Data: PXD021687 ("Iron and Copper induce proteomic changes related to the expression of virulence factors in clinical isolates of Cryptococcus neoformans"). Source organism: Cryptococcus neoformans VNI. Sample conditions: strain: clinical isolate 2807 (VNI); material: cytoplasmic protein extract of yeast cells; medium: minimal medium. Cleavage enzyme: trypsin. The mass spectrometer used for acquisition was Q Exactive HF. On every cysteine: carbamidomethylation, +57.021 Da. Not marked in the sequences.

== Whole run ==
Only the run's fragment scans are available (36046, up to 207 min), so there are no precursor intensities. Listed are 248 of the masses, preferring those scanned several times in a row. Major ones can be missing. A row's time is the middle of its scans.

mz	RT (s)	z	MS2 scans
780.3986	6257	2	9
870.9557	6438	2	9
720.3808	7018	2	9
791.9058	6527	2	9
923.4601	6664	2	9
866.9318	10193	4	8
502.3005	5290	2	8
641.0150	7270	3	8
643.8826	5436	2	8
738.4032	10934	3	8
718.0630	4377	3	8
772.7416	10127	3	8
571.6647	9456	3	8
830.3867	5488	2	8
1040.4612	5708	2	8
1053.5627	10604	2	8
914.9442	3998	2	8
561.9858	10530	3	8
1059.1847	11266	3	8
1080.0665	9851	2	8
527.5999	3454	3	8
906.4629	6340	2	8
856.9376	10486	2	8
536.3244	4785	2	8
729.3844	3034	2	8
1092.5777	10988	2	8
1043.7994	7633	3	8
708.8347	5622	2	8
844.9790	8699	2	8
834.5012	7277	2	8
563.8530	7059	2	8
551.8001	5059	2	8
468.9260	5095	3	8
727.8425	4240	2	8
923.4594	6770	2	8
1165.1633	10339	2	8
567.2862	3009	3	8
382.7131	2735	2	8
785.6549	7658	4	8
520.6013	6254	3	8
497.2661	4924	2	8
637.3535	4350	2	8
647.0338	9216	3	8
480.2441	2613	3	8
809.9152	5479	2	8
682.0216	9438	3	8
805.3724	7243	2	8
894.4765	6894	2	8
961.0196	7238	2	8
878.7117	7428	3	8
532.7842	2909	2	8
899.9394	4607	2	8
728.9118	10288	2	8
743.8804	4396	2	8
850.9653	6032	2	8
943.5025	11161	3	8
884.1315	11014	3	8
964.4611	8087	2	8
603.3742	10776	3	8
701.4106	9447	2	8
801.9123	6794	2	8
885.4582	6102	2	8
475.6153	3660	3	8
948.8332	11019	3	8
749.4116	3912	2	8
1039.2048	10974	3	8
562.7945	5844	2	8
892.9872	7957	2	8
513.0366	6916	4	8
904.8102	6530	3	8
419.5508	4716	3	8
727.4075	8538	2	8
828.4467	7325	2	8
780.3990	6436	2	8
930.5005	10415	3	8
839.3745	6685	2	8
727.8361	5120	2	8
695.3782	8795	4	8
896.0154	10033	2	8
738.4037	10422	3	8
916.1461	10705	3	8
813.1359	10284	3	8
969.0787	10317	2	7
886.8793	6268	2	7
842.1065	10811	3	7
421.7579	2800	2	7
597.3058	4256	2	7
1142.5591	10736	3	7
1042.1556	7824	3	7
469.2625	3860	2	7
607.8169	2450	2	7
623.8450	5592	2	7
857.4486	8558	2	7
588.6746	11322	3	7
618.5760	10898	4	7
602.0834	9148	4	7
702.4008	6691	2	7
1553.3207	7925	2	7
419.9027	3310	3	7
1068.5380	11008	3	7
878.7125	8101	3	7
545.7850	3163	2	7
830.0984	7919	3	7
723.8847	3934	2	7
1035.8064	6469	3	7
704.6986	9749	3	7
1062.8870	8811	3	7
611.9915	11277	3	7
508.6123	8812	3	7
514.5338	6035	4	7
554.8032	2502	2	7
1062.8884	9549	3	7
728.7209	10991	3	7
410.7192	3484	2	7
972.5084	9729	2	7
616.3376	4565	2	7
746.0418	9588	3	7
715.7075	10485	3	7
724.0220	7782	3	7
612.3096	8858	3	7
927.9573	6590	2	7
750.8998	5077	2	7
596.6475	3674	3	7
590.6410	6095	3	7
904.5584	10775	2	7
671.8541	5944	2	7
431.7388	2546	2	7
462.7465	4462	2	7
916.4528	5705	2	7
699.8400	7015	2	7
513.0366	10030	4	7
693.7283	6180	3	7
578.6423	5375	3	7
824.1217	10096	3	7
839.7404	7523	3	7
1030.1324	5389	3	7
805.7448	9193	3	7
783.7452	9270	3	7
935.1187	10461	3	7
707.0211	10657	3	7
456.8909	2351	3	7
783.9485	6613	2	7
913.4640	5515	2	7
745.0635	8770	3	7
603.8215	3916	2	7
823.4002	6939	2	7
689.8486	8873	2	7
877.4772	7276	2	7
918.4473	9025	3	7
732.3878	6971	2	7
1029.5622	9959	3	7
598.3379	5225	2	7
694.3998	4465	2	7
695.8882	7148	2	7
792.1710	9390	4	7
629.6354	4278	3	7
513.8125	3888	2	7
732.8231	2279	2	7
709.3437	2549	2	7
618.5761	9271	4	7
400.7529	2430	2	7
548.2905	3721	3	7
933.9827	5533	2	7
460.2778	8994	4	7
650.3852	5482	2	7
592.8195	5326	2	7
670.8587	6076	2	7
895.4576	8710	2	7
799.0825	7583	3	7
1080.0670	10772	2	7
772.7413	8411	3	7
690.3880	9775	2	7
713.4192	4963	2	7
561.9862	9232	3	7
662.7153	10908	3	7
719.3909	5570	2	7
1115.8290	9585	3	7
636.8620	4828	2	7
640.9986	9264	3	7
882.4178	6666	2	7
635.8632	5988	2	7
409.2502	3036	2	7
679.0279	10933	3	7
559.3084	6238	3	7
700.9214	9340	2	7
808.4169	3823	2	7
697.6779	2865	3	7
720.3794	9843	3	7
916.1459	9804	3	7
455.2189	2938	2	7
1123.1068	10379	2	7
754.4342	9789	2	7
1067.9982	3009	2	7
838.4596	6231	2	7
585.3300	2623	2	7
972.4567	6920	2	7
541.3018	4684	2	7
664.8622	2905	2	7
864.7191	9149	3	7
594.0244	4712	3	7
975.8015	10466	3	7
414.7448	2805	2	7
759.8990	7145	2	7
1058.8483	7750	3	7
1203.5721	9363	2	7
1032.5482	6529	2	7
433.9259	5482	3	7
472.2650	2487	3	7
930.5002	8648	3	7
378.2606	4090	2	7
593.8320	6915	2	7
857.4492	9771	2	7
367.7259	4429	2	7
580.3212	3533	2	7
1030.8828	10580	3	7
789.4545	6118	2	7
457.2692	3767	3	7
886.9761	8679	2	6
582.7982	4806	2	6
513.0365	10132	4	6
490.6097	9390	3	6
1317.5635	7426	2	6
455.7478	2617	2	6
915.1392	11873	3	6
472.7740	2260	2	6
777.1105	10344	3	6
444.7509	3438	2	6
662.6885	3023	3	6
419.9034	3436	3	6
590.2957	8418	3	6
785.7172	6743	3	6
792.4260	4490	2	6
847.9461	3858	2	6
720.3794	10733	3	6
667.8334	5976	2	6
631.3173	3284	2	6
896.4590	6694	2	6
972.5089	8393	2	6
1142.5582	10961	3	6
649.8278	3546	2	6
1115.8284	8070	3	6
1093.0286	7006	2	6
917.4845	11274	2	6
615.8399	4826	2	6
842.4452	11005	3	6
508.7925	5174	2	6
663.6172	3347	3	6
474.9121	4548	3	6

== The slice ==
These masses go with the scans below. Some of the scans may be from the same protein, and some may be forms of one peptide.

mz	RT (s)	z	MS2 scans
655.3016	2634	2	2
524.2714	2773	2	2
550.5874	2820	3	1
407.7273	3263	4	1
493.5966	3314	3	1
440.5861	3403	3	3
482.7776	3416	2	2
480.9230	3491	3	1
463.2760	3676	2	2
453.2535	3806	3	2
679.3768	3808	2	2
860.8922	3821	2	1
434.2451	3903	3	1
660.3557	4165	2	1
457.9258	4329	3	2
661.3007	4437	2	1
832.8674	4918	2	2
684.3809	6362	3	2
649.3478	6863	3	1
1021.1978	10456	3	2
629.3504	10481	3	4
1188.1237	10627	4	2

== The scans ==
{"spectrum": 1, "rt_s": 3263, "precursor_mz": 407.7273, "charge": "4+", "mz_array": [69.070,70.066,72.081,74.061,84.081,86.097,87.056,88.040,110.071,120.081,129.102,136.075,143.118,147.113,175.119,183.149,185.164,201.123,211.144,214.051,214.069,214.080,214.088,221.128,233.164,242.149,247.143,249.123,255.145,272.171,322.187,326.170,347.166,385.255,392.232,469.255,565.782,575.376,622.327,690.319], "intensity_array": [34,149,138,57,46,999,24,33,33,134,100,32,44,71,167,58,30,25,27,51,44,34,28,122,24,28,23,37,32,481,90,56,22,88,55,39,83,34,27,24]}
Sequence: NRYNEKPIDILPR
Conf.: 0.90
Fragment annotation: 175.119 -> y1+ +R, 272.171 -> y2+ +P, 385.255 -> y3+ +L, 565.782 -> b9++, 622.327 -> b10++ +I, 255.145 -> y2-NH3+, 87.056 -> a1+, 183.149 -> internal PI-CO, 211.144 -> internal PI, 326.170 -> internal PID, 70.066 -> imm. P, 84.081 -> imm. K-NH3, 86.097 -> imm. L/I, 88.040 -> imm. D, 136.075 -> imm. Y

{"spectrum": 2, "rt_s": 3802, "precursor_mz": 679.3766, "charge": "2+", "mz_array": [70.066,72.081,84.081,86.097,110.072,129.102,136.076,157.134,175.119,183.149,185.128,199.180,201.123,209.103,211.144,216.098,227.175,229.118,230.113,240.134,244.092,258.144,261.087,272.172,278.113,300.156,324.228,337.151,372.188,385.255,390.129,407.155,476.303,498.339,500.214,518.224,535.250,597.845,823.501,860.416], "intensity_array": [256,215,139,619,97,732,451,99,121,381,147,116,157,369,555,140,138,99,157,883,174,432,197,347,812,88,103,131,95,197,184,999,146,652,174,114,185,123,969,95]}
Compared with scan 1, the neutral mass is about 270.14 Da lighter. Recurring here: scan 1's y1+, y2+ and y3+.
Sequence: YNEKPIDILPR
Conf.: 0.99
Fragment annotation: 175.119 -> y1+ +R, 272.172 -> y2+ +P, 385.255 -> y3+ +L, 498.339 -> y4+ +I, 823.501 -> y7+ +PID, 476.303 -> y8++ +K, 597.845 -> y10++ +NE, 278.113 -> b2+ +YN, 407.155 -> b3+ +E, 535.250 -> b4+ +K, 860.416 -> b7+ +PID, 261.087 -> b2-NH3+, 390.129 -> b3-NH3+, 518.224 -> b4-NH3+, 183.149 -> internal PI-CO, 199.180 -> internal IL-CO, 201.123 -> internal ID-CO, 211.144 -> internal PI, 216.098 -> internal NE-CO, 227.175 -> internal IL, 229.118 -> internal ID, 240.134 -> internal EK-H2O, 244.092 -> internal NE, 258.144 -> internal EK, 324.228 -> internal ILP, 372.188 -> internal NEK, 70.066 -> imm. P, 84.081 -> imm. K-NH3, 86.097 -> imm. L/I, 136.076 -> imm. Y

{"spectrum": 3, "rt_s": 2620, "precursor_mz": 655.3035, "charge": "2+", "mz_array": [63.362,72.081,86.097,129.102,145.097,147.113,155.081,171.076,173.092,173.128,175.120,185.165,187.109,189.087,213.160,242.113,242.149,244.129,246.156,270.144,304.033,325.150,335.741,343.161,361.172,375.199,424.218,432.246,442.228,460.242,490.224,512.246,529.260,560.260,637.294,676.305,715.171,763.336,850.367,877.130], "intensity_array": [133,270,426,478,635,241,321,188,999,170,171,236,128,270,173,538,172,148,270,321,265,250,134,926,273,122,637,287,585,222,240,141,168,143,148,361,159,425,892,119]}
Sequence: ATSTVSSWDEAR
Conf.: 0.99
Fragment annotation: 175.120 -> y1+ +R, 246.156 -> y2+ +A, 375.199 -> y3+ +E, 490.224 -> y4+ +D, 676.305 -> y5+ +W, 763.336 -> y6+ +S, 850.367 -> y7+ +S, 173.092 -> b2+ +AT, 361.172 -> b4+ +ST, 460.242 -> b5+ +V, 560.260 -> y10-H2O++, 155.081 -> b2-H2O+, 242.113 -> b3-H2O+, 343.161 -> b4-H2O+, 442.228 -> b5-H2O+, 529.260 -> b6-H2O+, 145.097 -> a2+, 432.246 -> a5+, 171.076 -> internal TS-H2O, 187.109 -> internal VS, 189.087 -> internal TS, 72.081 -> imm. V

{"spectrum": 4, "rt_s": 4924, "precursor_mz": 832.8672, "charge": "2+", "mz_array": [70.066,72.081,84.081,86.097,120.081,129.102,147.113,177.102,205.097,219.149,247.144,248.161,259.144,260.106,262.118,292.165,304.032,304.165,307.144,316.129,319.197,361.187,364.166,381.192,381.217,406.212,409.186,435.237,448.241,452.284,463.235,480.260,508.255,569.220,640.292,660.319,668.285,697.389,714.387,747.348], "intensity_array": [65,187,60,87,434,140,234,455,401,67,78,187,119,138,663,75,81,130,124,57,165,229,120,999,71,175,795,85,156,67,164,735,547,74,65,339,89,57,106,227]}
Sequence: GFGFVCYSSPDEATK
Conf.: 0.99
Fragment annotation: 147.113 -> y1+ +K, 248.161 -> y2+ +T, 319.197 -> y3+ +A, 448.241 -> y4+ +E, 660.319 -> y6+ +PD, 747.348 -> y7+ +S, 205.097 -> b2+ +GF, 262.118 -> b3+ +G, 409.186 -> b4+ +F, 508.255 -> b5+ +V, 668.285 -> b6+ +C, 129.102 -> y1-H2O+, 177.102 -> a2+, 381.192 -> a4+, 480.260 -> a5+, 640.292 -> a6+, 219.149 -> internal FV-CO, 247.144 -> internal FV, 260.106 -> internal VC, 304.165 -> internal GFV, 70.066 -> imm. P, 72.081 -> imm. V, 84.081 -> imm. K-NH3, 120.081 -> imm. F

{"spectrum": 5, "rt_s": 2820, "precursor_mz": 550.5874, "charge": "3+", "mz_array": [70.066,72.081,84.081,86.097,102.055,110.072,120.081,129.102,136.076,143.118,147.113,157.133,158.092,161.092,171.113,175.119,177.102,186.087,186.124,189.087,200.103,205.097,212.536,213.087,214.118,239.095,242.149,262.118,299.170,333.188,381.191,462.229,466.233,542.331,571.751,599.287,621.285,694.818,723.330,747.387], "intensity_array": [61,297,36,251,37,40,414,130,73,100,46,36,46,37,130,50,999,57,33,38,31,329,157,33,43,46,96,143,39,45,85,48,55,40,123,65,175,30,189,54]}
Sequence: GFGFVNYEHHESAR
Conf.: 0.99
Fragment annotation: 175.119 -> y1+ +R, 333.188 -> y3+ +SA, 462.229 -> y4+ +E, 599.287 -> y5+ +H, 571.751 -> y9++, 621.285 -> y10++ +V, 694.818 -> y11++ +F, 723.330 -> y12++ +G, 205.097 -> b2+ +GF, 262.118 -> b3+ +G, 158.092 -> y1-NH3+, 177.102 -> a2+, 186.124 -> internal VN-CO, 214.118 -> internal VN, 72.081 -> imm. V, 102.055 -> imm. E, 110.072 -> imm. H, 120.081 -> imm. F, 136.076 -> imm. Y

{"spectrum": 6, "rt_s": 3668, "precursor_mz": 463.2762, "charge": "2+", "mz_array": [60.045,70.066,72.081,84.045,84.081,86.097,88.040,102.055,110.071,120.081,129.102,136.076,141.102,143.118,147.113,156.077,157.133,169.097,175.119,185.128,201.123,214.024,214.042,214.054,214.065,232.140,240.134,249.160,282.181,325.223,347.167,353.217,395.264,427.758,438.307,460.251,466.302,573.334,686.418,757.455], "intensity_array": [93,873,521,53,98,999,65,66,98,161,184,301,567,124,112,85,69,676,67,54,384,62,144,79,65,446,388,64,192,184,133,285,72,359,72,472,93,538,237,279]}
Sequence: APALILDGR
Conf.: 0.99
Fragment annotation: 175.119 -> y1+ +R, 232.140 -> y2+ +G, 347.167 -> y3+ +D, 460.251 -> y4+ +L, 573.334 -> y5+ +I, 686.418 -> y6+ +L, 757.455 -> y7+ +A, 427.758 -> y8++ +P, 169.097 -> b2+ +AP, 240.134 -> b3+ +A, 353.217 -> b4+ +L, 466.302 -> b5+ +I, 141.102 -> a2+, 325.223 -> a4+, 438.307 -> a5+, 157.133 -> internal AL-CO, 185.128 -> internal AL, 282.181 -> internal PAL, 395.264 -> internal PALI, 70.066 -> imm. P, 86.097 -> imm. L/I, 88.040 -> imm. D

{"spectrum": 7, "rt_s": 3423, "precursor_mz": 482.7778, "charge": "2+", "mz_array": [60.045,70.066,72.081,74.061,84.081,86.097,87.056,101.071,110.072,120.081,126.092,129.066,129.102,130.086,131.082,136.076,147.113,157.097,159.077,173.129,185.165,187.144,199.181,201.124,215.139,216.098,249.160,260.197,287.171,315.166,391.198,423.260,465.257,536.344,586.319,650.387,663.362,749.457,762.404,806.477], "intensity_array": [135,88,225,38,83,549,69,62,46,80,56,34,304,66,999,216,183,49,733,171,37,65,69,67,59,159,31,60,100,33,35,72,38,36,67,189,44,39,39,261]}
Sequence: SAGVNLYIK
Conf.: 0.99
Fragment annotation: 147.113 -> y1+ +K, 260.197 -> y2+ +I, 423.260 -> y3+ +Y, 536.344 -> y4+ +L, 650.387 -> y5+ +N, 749.457 -> y6+ +V, 806.477 -> y7+ +G, 159.077 -> b2+ +SA, 216.098 -> b3+ +G, 315.166 -> b4+ +V, 129.102 -> y1-H2O+, 130.086 -> y1-NH3+, 60.045 -> a1+, 131.082 -> a2+, 287.171 -> a4+, 101.071 -> internal AG-CO, 129.066 -> internal AG, 157.097 -> internal GV, 391.198 -> internal NLY, 72.081 -> imm. V, 84.081 -> imm. K-NH3, 86.097 -> imm. L/I, 87.056 -> imm. N, 136.076 -> imm. Y

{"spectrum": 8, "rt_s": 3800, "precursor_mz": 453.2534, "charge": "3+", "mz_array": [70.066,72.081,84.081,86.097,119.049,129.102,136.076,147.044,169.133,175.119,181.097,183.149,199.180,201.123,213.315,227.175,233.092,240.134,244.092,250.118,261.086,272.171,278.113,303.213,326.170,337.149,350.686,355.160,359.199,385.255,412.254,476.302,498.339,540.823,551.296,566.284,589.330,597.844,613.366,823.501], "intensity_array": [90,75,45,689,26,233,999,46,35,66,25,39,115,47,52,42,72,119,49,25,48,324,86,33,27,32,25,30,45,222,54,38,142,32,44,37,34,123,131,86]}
The same neutral mass as scan 2, in a different charge state and at about the same time. The peaks in common include that scan's b2+, y1+, y2+, y3+, y4+, y7+, y8++ and y10++.
Sequence: YNEKPIDILPR
Conf.: 0.99
Fragment annotation: 175.119 -> y1+ +R, 272.171 -> y2+ +P, 385.255 -> y3+ +L, 498.339 -> y4+ +I, 613.366 -> y5+ +D, 823.501 -> y7+ +PI, 412.254 -> y7++, 476.302 -> y8++ +K, 540.823 -> y9++ +E, 597.844 -> y10++ +N, 278.113 -> b2+ +YN, 589.330 -> y10-NH3++, 261.086 -> b2-NH3+, 250.118 -> a2+, 199.180 -> internal IL-CO, 227.175 -> internal IL, 244.092 -> internal NE, 326.170 -> internal PID, 70.066 -> imm. P, 84.081 -> imm. K-NH3, 86.097 -> imm. L/I, 136.076 -> imm. Y

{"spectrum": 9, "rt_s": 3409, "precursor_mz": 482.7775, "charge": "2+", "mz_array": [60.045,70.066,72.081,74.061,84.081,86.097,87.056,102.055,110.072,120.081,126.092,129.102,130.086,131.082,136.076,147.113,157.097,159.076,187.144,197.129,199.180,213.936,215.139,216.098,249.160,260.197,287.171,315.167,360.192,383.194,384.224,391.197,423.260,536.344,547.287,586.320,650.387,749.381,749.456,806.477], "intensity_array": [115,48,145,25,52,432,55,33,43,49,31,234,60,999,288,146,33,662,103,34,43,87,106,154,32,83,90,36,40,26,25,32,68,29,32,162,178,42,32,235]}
The same precursor as scan 7 and at about the same time. Shared peaks include scan 7's b4+, y1+, y2+, y3+, y4+, y5+, y6+ and y7+.
Sequence: SAGVNLYIK
Conf.: 0.99
Fragment annotation: 147.113 -> y1+ +K, 260.197 -> y2+ +I, 423.260 -> y3+ +Y, 536.344 -> y4+ +L, 650.387 -> y5+ +N, 749.456 -> y6+ +V, 806.477 -> y7+ +G, 159.076 -> b2+ +SA, 216.098 -> b3+ +G, 315.167 -> b4+ +V, 129.102 -> y1-H2O+, 130.086 -> y1-NH3+, 60.045 -> a1+, 131.082 -> a2+, 287.171 -> a4+, 157.097 -> internal GV, 384.224 -> internal GVNL, 391.197 -> internal NLY, 72.081 -> imm. V, 84.081 -> imm. K-NH3, 86.097 -> imm. L/I, 87.056 -> imm. N, 136.076 -> imm. Y

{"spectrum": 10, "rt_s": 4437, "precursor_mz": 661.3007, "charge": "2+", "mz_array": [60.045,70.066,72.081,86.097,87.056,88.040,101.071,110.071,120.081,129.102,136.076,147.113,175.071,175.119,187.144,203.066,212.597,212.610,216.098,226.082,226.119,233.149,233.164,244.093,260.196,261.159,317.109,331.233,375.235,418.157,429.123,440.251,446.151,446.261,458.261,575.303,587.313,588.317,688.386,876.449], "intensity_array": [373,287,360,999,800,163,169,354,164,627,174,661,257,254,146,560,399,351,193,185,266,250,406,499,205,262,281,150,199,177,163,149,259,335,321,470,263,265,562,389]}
Sequence: SDNEGMLEDALK
Conf.: 0.99
Fragment annotation: 147.113 -> y1+ +K, 260.196 -> y2+ +L, 331.233 -> y3+ +A, 446.261 -> y4+ +D, 575.303 -> y5+ +E, 688.386 -> y6+ +L, 876.449 -> y8+ +GM, 203.066 -> b2+ +SD, 317.109 -> b3+ +N, 446.151 -> b4+ +E, 129.102 -> y1-H2O+, 429.123 -> b4-NH3+, 60.045 -> a1+, 175.071 -> a2+, 418.157 -> a4+, 216.098 -> internal NE-CO, 226.082 -> internal NE-H2O, 244.093 -> internal NE, 86.097 -> imm. L/I, 87.056 -> imm. N, 88.040 -> imm. D

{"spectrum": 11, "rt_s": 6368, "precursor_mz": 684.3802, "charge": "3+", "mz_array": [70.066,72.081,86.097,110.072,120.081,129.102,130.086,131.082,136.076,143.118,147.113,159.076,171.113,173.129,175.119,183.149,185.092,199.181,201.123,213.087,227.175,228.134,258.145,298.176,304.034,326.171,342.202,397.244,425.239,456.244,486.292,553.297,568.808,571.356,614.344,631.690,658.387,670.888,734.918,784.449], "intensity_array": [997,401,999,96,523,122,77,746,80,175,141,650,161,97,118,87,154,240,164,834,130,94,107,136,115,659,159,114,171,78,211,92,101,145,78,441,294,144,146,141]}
Sequence: SAPDIVQLYGLHVSPSLVR
Conf.: 0.90
Fragment annotation: 175.119 -> y1+ +R, 571.356 -> y5+, 658.387 -> y6+ +S, 614.344 -> y11++, 670.888 -> y12++ +L, 734.918 -> y13++ +Q, 784.449 -> y14++ +V, 631.690 -> y17+++ +PDI, 159.076 -> b2+ +SA, 131.082 -> a2+, 228.134 -> a3+, 143.118 -> internal GL-CO, 171.113 -> internal GL, 173.129 -> internal SL-CO, 185.092 -> internal SP, 201.123 -> internal SL, 213.087 -> internal PD, 298.176 -> internal PSL, 326.171 -> internal PDI, 397.244 -> internal PSLV, 425.239 -> internal PDIV, 456.244 -> internal DIVQ, 553.297 -> internal PDIVQ, 70.066 -> imm. P, 72.081 -> imm. V, 86.097 -> imm. L/I, 110.072 -> imm. H, 136.076 -> imm. Y

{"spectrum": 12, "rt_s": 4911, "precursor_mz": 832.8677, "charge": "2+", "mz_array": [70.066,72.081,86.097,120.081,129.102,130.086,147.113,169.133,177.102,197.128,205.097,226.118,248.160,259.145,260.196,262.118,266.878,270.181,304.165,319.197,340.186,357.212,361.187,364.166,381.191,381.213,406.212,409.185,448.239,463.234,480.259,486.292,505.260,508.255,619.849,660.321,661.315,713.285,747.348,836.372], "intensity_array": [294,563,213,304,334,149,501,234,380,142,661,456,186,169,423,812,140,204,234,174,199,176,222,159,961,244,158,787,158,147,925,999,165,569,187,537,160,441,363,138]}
The same precursor as scan 4 and at about the same time. Shared peaks include scan 4's b4+, b5+, y1+, y2+, y3+, y4+, y6+ and y7+.
Sequence: GFGFVCYSSPDEATK
Conf.: 0.99
Fragment annotation: 147.113 -> y1+ +K, 248.160 -> y2+ +T, 319.197 -> y3+ +A, 448.239 -> y4+ +E, 660.321 -> y6+ +PD, 747.348 -> y7+ +S, 205.097 -> b2+ +GF, 262.118 -> b3+ +G, 409.185 -> b4+ +F, 508.255 -> b5+ +V, 129.102 -> y1-H2O+, 130.086 -> y1-NH3+, 177.102 -> a2+, 381.191 -> a4+, 480.259 -> a5+, 304.165 -> internal GFV, 70.066 -> imm. P, 72.081 -> imm. V, 120.081 -> imm. F

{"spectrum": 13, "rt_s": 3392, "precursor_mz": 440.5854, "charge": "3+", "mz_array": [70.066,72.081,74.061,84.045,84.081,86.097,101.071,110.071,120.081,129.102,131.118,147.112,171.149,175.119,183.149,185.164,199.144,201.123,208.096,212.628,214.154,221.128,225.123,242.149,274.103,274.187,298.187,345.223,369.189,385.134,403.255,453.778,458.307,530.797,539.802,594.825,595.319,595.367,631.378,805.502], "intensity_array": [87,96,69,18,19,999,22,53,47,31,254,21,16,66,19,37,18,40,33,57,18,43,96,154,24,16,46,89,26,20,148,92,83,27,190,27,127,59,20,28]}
Sequence: LQGDTPLHIAVR
Conf.: 0.99
Fragment annotation: 175.119 -> y1+ +R, 274.187 -> y2+ +V, 345.223 -> y3+ +A, 458.307 -> y4+ +I, 595.367 -> y5+ +H, 298.187 -> y5++, 805.502 -> y7+ +PL, 403.255 -> y7++, 453.778 -> y8++ +T, 539.802 -> y10++ +GD, 242.149 -> b2+ +LQ, 530.797 -> y10-H2O++, 594.825 -> y11-H2O++, 595.319 -> y11-NH3++, 225.123 -> b2-NH3+, 214.154 -> a2+, 274.103 -> internal GDT, 70.066 -> imm. P, 72.081 -> imm. V, 74.061 -> imm. T, 84.045 -> imm. Q-NH3, 86.097 -> imm. L/I, 101.071 -> imm. Q, 110.071 -> imm. H

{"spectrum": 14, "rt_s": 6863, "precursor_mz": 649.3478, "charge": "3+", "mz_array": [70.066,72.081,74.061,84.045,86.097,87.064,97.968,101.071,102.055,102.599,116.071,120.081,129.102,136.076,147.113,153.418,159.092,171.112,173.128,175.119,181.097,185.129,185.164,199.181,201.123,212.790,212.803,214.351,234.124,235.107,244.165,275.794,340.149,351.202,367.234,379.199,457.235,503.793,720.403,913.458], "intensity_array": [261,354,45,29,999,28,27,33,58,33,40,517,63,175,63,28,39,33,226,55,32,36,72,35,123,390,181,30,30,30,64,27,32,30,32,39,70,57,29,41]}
Sequence: unidentified

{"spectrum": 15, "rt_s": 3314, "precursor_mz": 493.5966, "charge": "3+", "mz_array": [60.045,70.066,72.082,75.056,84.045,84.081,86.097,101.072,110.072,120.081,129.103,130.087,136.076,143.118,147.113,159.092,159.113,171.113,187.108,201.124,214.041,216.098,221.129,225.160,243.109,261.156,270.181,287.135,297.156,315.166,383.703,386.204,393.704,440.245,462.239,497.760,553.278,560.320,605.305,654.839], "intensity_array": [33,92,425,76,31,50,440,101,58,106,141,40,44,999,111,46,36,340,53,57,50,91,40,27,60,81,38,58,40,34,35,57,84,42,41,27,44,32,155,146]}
Sequence: GIVSQAPHEWINK
Conf.: 0.99
Fragment annotation: 147.113 -> y1+ +K, 261.156 -> y2+ +N, 560.320 -> y4+ +WI, 462.239 -> y7++ +PHE, 497.760 -> y8++ +A, 605.305 -> y10++ +SQ, 654.839 -> y11++ +V, 171.113 -> b2+ +GI, 270.181 -> b3+ +V, 553.278 -> b10++, 129.103 -> y1-H2O+, 130.087 -> y1-NH3+, 143.118 -> a2+, 159.113 -> internal VS-CO, 187.108 -> internal VS, 216.098 -> internal SQ, 287.135 -> internal SQA, 297.156 -> internal QAP, 315.166 -> internal VSQ, 386.204 -> internal VSQA, 60.045 -> imm. S, 70.066 -> imm. P, 72.082 -> imm. V, 84.045 -> imm. E-H2O, 84.081 -> imm. K-NH3, 86.097 -> imm. L/I, 101.072 -> imm. Q, 110.072 -> imm. H, 159.092 -> imm. W

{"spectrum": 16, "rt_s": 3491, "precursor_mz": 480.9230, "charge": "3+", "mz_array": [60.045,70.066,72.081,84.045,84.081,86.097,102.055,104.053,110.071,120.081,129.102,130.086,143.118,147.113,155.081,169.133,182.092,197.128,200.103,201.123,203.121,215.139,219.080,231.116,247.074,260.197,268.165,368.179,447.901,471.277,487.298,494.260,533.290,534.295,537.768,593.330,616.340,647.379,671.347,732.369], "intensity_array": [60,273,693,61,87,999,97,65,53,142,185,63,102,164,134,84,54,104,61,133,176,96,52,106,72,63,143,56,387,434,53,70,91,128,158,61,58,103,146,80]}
Sequence: VPGLPELSEDEKK
Conf.: 0.99
Fragment annotation: 147.113 -> y1+ +K, 368.179 -> y6++, 537.768 -> y9++ +PEL, 671.347 -> y12++ +PGL, 447.901 -> y12+++, 197.128 -> b2+ +VP, 593.330 -> b6+, 129.102 -> y1-H2O+, 130.086 -> y1-NH3+, 169.133 -> a2+, 155.081 -> internal PG, 201.123 -> internal LS, 268.165 -> internal PGL, 494.260 -> internal PGLPE, 60.045 -> imm. S, 70.066 -> imm. P, 72.081 -> imm. V, 84.045 -> imm. E-H2O, 84.081 -> imm. K-NH3, 86.097 -> imm. L/I, 102.055 -> imm. E

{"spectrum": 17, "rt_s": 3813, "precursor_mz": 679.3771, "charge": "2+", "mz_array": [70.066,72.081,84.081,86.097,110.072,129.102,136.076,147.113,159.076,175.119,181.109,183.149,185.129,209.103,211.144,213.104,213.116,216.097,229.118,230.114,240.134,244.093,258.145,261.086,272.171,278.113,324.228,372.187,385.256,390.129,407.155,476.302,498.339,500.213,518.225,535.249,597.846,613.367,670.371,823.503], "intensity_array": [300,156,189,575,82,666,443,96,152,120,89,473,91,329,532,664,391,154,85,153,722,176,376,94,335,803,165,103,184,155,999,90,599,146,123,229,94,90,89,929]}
Same precursor as scan 2 and at about the same time. Shared peaks include that scan's b4+, y1+, y2+, y3+, y4+, y7+, y8++ and y10++.
Sequence: YNEKPIDILPR
Conf.: 0.99
Fragment annotation: 175.119 -> y1+ +R, 272.171 -> y2+ +P, 385.256 -> y3+ +L, 498.339 -> y4+ +I, 613.367 -> y5+ +D, 823.503 -> y7+ +PI, 476.302 -> y8++ +K, 597.846 -> y10++ +NE, 278.113 -> b2+ +YN, 407.155 -> b3+ +E, 535.249 -> b4+ +K, 261.086 -> b2-NH3+, 390.129 -> b3-NH3+, 518.225 -> b4-NH3+, 670.371 -> prec-H2O++, 183.149 -> internal PI-CO, 211.144 -> internal PI, 216.097 -> internal NE-CO, 229.118 -> internal ID, 240.134 -> internal EK-H2O, 244.093 -> internal NE, 258.145 -> internal EK, 324.228 -> internal ILP, 372.187 -> internal NEK, 70.066 -> imm. P, 84.081 -> imm. K-NH3, 86.097 -> imm. L/I, 136.076 -> imm. Y

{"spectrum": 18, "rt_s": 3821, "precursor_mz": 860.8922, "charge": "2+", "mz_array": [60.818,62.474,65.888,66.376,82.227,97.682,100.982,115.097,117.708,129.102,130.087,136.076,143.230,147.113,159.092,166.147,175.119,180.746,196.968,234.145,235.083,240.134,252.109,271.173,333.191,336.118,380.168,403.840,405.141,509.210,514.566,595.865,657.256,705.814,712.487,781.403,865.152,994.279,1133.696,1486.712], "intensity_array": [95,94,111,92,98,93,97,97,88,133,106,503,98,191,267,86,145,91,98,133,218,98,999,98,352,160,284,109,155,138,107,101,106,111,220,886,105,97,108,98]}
Sequence: NHQEYQETMNLWK
Conf.: 0.90
Fragment annotation: 147.113 -> y1+ +K, 333.191 -> y2+ +W, 252.109 -> b2+ +NH, 380.168 -> b3+ +Q, 509.210 -> b4+ +E, 129.102 -> y1-H2O+, 130.087 -> y1-NH3+, 235.083 -> b2-NH3+, 136.076 -> imm. Y, 159.092 -> imm. W

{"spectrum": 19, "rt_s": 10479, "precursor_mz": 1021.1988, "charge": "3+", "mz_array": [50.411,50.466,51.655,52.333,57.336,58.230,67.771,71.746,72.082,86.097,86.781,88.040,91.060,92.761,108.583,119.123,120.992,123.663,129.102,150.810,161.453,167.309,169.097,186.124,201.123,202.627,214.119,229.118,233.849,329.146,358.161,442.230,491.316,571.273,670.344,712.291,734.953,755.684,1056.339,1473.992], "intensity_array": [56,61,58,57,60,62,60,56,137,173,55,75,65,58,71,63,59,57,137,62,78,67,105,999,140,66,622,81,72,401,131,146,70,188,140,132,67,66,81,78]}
Sequence: NVDLEVTDAEFEDLVKPFGPTISVALSR
Conf.: 0.60
Fragment annotation: 214.119 -> b2+ +NV, 329.146 -> b3+ +D, 442.230 -> b4+ +L, 571.273 -> b5+ +E, 670.344 -> b6+ +V, 186.124 -> a2+, 201.123 -> internal VT, 229.118 -> internal DL, 358.161 -> internal DLE, 72.082 -> imm. V, 86.097 -> imm. L/I, 88.040 -> imm. D

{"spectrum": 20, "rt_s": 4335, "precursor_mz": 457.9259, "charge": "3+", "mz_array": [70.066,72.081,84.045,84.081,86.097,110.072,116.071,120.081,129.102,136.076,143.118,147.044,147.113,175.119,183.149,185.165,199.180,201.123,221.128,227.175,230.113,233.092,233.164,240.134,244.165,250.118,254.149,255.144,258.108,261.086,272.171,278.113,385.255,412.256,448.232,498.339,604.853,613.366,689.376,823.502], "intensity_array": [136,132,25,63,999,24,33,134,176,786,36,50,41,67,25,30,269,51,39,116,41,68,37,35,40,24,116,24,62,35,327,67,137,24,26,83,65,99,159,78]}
Compared with scan 17, this peptide measures about 14.02 Da heavier. Recurring here: scan 17's b2+, y1+, y2+, y3+, y4+, y5+ and y7+. Shifted by that mass, divided by the ion's charge: that scan's y10++ to 604.853.
Sequence: YNE[Methyl]KPIDILPR
Conf.: 0.85
Fragment annotation: 175.119 -> y1+ +R, 272.171 -> y2+ +P, 385.255 -> y3+ +L, 498.339 -> y4+ +I, 613.366 -> y5+ +D, 823.502 -> y7+ +PI, 412.256 -> y7++, 604.853 -> y10++ +NE[Methyl]K, 278.113 -> b2+ +YN, 255.144 -> y2-NH3+, 261.086 -> b2-NH3+, 250.118 -> a2+, 199.180 -> internal IL-CO, 227.175 -> internal IL, 230.113 -> internal NE[Methyl]-CO, 258.108 -> internal NE[Methyl], 70.066 -> imm. P, 84.081 -> imm. K-NH3, 86.097 -> imm. L/I, 136.076 -> imm. Y

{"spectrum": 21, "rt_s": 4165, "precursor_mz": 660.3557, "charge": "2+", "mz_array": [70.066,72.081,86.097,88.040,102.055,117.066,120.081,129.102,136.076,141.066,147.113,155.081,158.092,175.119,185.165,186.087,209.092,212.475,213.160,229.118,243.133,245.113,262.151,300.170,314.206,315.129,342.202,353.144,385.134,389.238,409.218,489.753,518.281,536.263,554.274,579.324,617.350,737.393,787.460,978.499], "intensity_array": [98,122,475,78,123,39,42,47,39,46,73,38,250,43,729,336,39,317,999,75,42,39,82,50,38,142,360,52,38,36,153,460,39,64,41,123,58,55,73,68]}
Sequence: IVEPGSGTGIFSR
Conf.: 0.90
Fragment annotation: 175.119 -> y1+ +R, 262.151 -> y2+ +S, 409.218 -> y3+ +F, 579.324 -> y5+ +GI, 737.393 -> y7+ +GT, 978.499 -> y10+ +PGS, 489.753 -> y10++, 554.274 -> y11++ +E, 213.160 -> b2+ +IV, 342.202 -> b3+ +E, 158.092 -> y1-NH3+, 185.165 -> a2+, 314.206 -> a3+, 155.081 -> internal PG, 229.118 -> internal VE, 70.066 -> imm. P, 72.081 -> imm. V, 86.097 -> imm. L/I, 102.055 -> imm. E, 120.081 -> imm. F
Probably mixed in: NAESMGLVEIEK [z=2] - 147.113 -> y1+, 186.087 -> b2+, 315.129 -> b3+, 389.238 -> y3+, 518.281 -> y4+, 617.350 -> y5+, 787.460 -> y7+

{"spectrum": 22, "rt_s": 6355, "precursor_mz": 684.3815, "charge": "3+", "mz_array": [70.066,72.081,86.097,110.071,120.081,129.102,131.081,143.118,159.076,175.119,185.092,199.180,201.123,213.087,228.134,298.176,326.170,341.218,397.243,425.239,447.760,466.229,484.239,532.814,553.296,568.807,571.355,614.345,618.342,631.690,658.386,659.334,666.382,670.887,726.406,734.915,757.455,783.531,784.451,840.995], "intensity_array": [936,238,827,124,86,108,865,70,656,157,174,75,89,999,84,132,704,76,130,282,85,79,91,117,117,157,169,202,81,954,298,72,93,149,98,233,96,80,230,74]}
The same precursor as scan 11 and at about the same time. The peaks in common include that scan's y1+, y5+, y6+, y11++, y12++, y13++, y14++ and y17+++.
Sequence: SAPDIVQLYGLHVSPSLVR
Conf.: 0.99
Fragment annotation: 175.119 -> y1+ +R, 571.355 -> y5+, 658.386 -> y6+ +S, 757.455 -> y7+ +V, 447.760 -> y8++ +H, 532.814 -> y10++ +GL, 614.345 -> y11++ +Y, 670.887 -> y12++ +L, 734.915 -> y13++ +Q, 784.451 -> y14++ +V, 840.995 -> y15++ +I, 631.690 -> y17+++ +PD, 159.076 -> b2+ +SA, 484.239 -> b5+ +PDI, 726.406 -> y13-NH3++, 466.229 -> b5-H2O+, 131.081 -> a2+, 228.134 -> a3+, 185.092 -> internal SP, 201.123 -> internal SL, 213.087 -> internal PD, 298.176 -> internal PSL, 326.170 -> internal PDI, 341.218 -> internal IVQ, 397.243 -> internal PSLV, 425.239 -> internal PDIV, 553.296 -> internal PDIVQ, 666.382 -> internal PDIVQL, 70.066 -> imm. P, 72.081 -> imm. V, 86.097 -> imm. L/I, 110.071 -> imm. H

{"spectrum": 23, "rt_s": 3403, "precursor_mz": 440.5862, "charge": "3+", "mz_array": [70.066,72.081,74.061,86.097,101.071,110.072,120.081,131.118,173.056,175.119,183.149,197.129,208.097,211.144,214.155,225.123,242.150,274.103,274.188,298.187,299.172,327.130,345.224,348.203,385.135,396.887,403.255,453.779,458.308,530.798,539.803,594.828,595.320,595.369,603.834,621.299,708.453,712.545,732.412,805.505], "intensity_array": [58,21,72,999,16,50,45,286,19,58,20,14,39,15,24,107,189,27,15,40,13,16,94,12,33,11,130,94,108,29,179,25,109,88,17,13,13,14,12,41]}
Same precursor as scan 13 and at about the same time. Shared peaks include scan 13's y3+, y4+, y5+, y5++, y7+, y7++, y8++ and y10++.
Sequence: LQGDTPLHIAVR
Conf.: 0.99
Fragment annotation: 175.119 -> y1+ +R, 274.188 -> y2+ +V, 345.224 -> y3+ +A, 458.308 -> y4+ +I, 595.369 -> y5+ +H, 298.187 -> y5++, 708.453 -> y6+ +L, 805.505 -> y7+ +P, 403.255 -> y7++, 453.779 -> y8++ +T, 539.803 -> y10++ +GD, 603.834 -> y11++ +Q, 242.150 -> b2+ +LQ, 299.172 -> b3+ +G, 530.798 -> y10-H2O++, 594.828 -> y11-H2O++, 595.320 -> y11-NH3++, 225.123 -> b2-NH3+, 214.155 -> a2+, 173.056 -> internal GD, 183.149 -> internal PL-CO, 211.144 -> internal PL, 274.103 -> internal GDT, 348.203 -> internal PLH, 70.066 -> imm. P, 72.081 -> imm. V, 74.061 -> imm. T, 86.097 -> imm. L/I, 101.071 -> imm. Q, 110.072 -> imm. H

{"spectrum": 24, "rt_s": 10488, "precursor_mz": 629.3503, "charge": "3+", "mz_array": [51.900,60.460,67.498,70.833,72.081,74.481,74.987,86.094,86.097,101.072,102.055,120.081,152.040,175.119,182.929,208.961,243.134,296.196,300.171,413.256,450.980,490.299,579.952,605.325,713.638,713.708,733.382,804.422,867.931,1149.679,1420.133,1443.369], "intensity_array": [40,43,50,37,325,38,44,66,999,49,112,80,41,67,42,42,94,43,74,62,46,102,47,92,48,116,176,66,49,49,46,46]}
Sequence: LWLVQSLLEAGADTTIR
Conf.: 0.90
Fragment annotation: 175.119 -> y1+ +R, 490.299 -> y4+ +TTI, 605.325 -> y5+ +D, 733.382 -> y7+ +GA, 804.422 -> y8+ +A, 300.171 -> b2+ +LW, 413.256 -> b3+ +L, 243.134 -> internal LE, 72.081 -> imm. V, 86.097 -> imm. L/I, 101.072 -> imm. Q, 102.055 -> imm. E

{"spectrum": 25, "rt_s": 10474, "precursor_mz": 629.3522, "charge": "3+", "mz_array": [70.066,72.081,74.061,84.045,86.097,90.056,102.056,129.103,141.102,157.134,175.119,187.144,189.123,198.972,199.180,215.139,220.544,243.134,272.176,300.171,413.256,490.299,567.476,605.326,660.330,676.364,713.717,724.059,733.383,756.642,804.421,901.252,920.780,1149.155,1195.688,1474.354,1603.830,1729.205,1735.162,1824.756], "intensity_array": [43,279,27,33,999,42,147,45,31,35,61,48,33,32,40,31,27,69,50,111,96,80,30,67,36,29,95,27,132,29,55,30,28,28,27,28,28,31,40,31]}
The same precursor as scan 24 and at about the same time. Recurring here: scan 24's b2+, b3+, y1+, y4+, y5+, y7+ and y8+.
Sequence: LWLVQSLLEAGADTTIR
Conf.: 0.99
Fragment annotation: 175.119 -> y1+ +R, 490.299 -> y4+ +TTI, 605.326 -> y5+ +D, 676.364 -> y6+ +A, 733.383 -> y7+ +G, 804.421 -> y8+ +A, 300.171 -> b2+ +LW, 413.256 -> b3+ +L, 272.176 -> a2+, 187.144 -> internal TI-CO, 215.139 -> internal TI, 243.134 -> internal LE, 72.081 -> imm. V, 74.061 -> imm. T, 84.045 -> imm. E-H2O, 86.097 -> imm. L/I, 102.056 -> imm. E

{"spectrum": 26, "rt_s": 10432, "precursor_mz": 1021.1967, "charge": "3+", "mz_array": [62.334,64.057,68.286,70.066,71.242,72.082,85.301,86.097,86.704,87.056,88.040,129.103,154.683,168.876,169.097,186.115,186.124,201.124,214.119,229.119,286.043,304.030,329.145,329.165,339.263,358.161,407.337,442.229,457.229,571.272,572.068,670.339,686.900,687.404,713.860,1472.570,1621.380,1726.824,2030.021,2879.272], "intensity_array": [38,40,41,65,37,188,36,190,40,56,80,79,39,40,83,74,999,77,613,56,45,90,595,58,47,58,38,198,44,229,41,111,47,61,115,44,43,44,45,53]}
Sequence: NVDLEVTDAEFEDLVKPFGPTISVALSR
Conf.: 0.60
Fragment annotation: 686.900 -> y13++, 214.119 -> b2+ +NV, 329.145 -> b3+ +D, 442.229 -> b4+ +L, 571.272 -> b5+ +E, 670.339 -> b6+ +V, 87.056 -> a1+, 186.124 -> a2+, 201.124 -> internal VT, 229.119 -> internal DL, 358.161 -> internal DLE, 457.229 -> internal VDLE, 70.066 -> imm. P, 72.082 -> imm. V, 86.097 -> imm. L/I, 88.040 -> imm. D, 687.404 -> y13++ isotope

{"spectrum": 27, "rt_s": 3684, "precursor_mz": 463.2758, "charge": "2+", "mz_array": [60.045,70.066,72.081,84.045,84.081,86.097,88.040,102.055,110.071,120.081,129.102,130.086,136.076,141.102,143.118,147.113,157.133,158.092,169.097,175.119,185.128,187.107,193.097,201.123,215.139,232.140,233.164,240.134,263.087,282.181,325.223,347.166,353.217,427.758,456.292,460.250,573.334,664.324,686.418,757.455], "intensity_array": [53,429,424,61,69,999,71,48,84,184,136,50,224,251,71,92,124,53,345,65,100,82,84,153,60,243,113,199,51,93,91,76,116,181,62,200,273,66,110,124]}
Same precursor as scan 6 and at about the same time. The peaks in common include scan 6's y1+, y2+, y3+, y4+, y5+, y6+, y7+ and y8++.
Sequence: APALILDGR
Conf.: 0.99
Fragment annotation: 175.119 -> y1+ +R, 232.140 -> y2+ +G, 347.166 -> y3+ +D, 460.250 -> y4+ +L, 573.334 -> y5+ +I, 686.418 -> y6+ +L, 757.455 -> y7+ +A, 427.758 -> y8++ +P, 169.097 -> b2+ +AP, 240.134 -> b3+ +A, 353.217 -> b4+ +L, 158.092 -> y1-NH3+, 141.102 -> a2+, 325.223 -> a4+, 157.133 -> internal AL-CO, 185.128 -> internal AL, 282.181 -> internal PAL, 70.066 -> imm. P, 86.097 -> imm. L/I, 88.040 -> imm. D

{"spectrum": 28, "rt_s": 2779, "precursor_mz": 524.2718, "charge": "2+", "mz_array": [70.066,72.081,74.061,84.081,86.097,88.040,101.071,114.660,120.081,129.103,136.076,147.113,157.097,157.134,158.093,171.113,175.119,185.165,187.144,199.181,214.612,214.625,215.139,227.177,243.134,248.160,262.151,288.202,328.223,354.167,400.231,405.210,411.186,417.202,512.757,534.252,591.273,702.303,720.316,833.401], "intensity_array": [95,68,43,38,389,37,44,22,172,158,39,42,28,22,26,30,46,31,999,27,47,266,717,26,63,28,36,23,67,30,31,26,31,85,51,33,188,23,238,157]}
Sequence: no confident match

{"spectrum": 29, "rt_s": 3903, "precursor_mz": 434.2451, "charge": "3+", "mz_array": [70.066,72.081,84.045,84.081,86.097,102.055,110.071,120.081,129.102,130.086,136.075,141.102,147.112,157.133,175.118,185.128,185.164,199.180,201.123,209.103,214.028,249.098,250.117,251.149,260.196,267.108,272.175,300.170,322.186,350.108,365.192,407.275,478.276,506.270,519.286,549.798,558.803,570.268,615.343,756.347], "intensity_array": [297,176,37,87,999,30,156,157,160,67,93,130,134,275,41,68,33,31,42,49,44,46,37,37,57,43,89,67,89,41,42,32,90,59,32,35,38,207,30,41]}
Sequence: ALEHLNYSLIK
Conf.: 0.90
Fragment annotation: 147.112 -> y1+ +K, 260.196 -> y2+ +I, 558.803 -> y9++, 615.343 -> y10++ +L, 185.128 -> b2+ +AL, 129.102 -> y1-H2O+, 130.086 -> y1-NH3+, 549.798 -> y9-H2O++, 157.133 -> a2+, 201.123 -> internal SL, 249.098 -> internal EH-H2O, 251.149 -> internal HL, 267.108 -> internal EH, 365.192 -> internal HLN, 84.045 -> imm. E-H2O, 84.081 -> imm. K-NH3, 86.097 -> imm. L/I, 102.055 -> imm. E, 110.071 -> imm. H, 136.075 -> imm. Y

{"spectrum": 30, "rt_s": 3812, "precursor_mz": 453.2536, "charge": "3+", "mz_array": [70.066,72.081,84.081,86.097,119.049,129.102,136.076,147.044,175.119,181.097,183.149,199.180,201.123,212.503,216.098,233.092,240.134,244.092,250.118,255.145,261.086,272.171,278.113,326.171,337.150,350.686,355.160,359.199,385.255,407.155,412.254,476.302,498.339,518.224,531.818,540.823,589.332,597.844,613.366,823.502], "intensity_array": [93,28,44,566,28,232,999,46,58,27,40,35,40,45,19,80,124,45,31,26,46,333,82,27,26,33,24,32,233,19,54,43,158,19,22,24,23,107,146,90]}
Same neutral mass as scan 2, at another charge and at about the same time. Shared peaks include scan 2's b3+, y1+, y2+, y3+, y4+, y7+, y8++ and y10++.
Sequence: YNEKPIDILPR
Conf.: 0.99
Fragment annotation: 175.119 -> y1+ +R, 272.171 -> y2+ +P, 385.255 -> y3+ +L, 498.339 -> y4+ +I, 613.366 -> y5+ +D, 823.502 -> y7+ +PI, 412.254 -> y7++, 476.302 -> y8++ +K, 540.823 -> y9++ +E, 597.844 -> y10++ +N, 278.113 -> b2+ +YN, 407.155 -> b3+ +E, 255.145 -> y2-NH3+, 531.818 -> y9-H2O++, 589.332 -> y10-NH3++, 261.086 -> b2-NH3+, 518.224 -> b4-NH3+, 250.118 -> a2+, 216.098 -> internal NE-CO, 244.092 -> internal NE, 326.171 -> internal PID, 70.066 -> imm. P, 84.081 -> imm. K-NH3, 86.097 -> imm. L/I, 136.076 -> imm. Y

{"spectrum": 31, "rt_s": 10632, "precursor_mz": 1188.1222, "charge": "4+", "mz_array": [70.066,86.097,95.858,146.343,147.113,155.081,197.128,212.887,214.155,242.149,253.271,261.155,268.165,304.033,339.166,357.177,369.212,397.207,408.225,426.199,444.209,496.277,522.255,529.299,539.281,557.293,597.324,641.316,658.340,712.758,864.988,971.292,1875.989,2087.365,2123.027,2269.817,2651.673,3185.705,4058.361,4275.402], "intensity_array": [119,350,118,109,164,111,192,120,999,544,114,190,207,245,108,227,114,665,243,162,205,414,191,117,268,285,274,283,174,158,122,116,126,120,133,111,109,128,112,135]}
Sequence: no reliable match

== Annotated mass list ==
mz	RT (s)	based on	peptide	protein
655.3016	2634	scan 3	ATSTVSSWDEAR	NADH dehydrogenase (Ubiquinone) 1 alpha subcomplex 6 (J9VJC3)
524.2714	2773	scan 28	unassigned	-
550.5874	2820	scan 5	GFGFVNYEHHESAR	Polyadenylate-binding protein (J9VUR9)
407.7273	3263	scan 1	NRYNEKPIDILPR	Uncharacterized protein (J9VTB4)
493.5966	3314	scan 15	GIVSQAPHEWINK	Uncharacterized protein (J9VE17)
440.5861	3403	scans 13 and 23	LQGDTPLHIAVR	Uncharacterized protein (J9VTB4)
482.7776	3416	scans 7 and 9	SAGVNLYIK	Polyadenylate-binding protein (J9VUR9)
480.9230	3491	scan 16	VPGLPELSEDEKK	Glutathione transferase (J9VLS0)
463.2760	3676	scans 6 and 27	APALILDGR	Glutathione transferase (J9VLS0)
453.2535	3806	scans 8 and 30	YNEKPIDILPR	Uncharacterized protein (J9VTB4)
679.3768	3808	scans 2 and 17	YNEKPIDILPR	Uncharacterized protein (J9VTB4)
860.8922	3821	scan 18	NHQEYQETMNLWK	NADH dehydrogenase (Ubiquinone) 1 alpha subcomplex 6 (J9VJC3)
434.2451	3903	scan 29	ALEHLNYSLIK	Polyadenylate-binding protein (J9VUR9)
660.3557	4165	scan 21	IVEPGSGTGIFSR	Uncharacterized protein (J9VE17)
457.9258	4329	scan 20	YNE[Methyl]KPIDILPR	Uncharacterized protein (J9VTB4)
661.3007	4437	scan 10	SDNEGMLEDALK	Uncharacterized protein (J9VTB4)
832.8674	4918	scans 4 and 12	GFGFVCYSSPDEATK	Polyadenylate-binding protein (J9VUR9)
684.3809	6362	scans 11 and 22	SAPDIVQLYGLHVSPSLVR	NADH dehydrogenase (Ubiquinone) 1 alpha subcomplex 6 (J9VJC3)
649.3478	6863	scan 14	unassigned	-
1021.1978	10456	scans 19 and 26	NVDLEVTDAEFEDLVKPFGPTISVALSR (uncertain)	Polyadenylate-binding protein (J9VUR9), if the peptide is right
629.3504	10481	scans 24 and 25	LWLVQSLLEAGADTTIR	Uncharacterized protein (J9VTB4)
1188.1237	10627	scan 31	unassigned	-

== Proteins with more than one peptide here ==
- Scans 1, 2, 8, 10, 13, 17, 20, 23, 24, 25 and 30: 5 peptides of Uncharacterized protein (CNAG_01491, J9VTB4). These scans cover residues 34-45, 90-101 and 112-141 of its 193 residues.
- Scans 3, 11, 18 and 22: 3 peptides of NADH dehydrogenase (Ubiquinone) 1 alpha subcomplex 6 (CNAG_00573, J9VJC3). These scans cover residues 11-22, 35-53 and 80-92 of its 131 residues.
- Scans 4, 5, 7, 9, 12 and 29: 4 peptides of Polyadenylate-binding protein (CNAG_04441, J9VUR9). These scans cover residues 105-115, 270-283, 329-337 and 373-387 of its 670 residues. Scans 19 and 26 may belong here too.
- Scans 6, 16 and 27: 2 peptides of Glutathione transferase (CNAG_00921, J9VLS0). These scans cover residues 55-63 and 133-145 of its 249 residues.
- Scans 15 and 21: 2 peptides of Uncharacterized protein (CNAG_00409, J9VE17). These scans cover residues 108-120 and 332-344 of its 364 residues.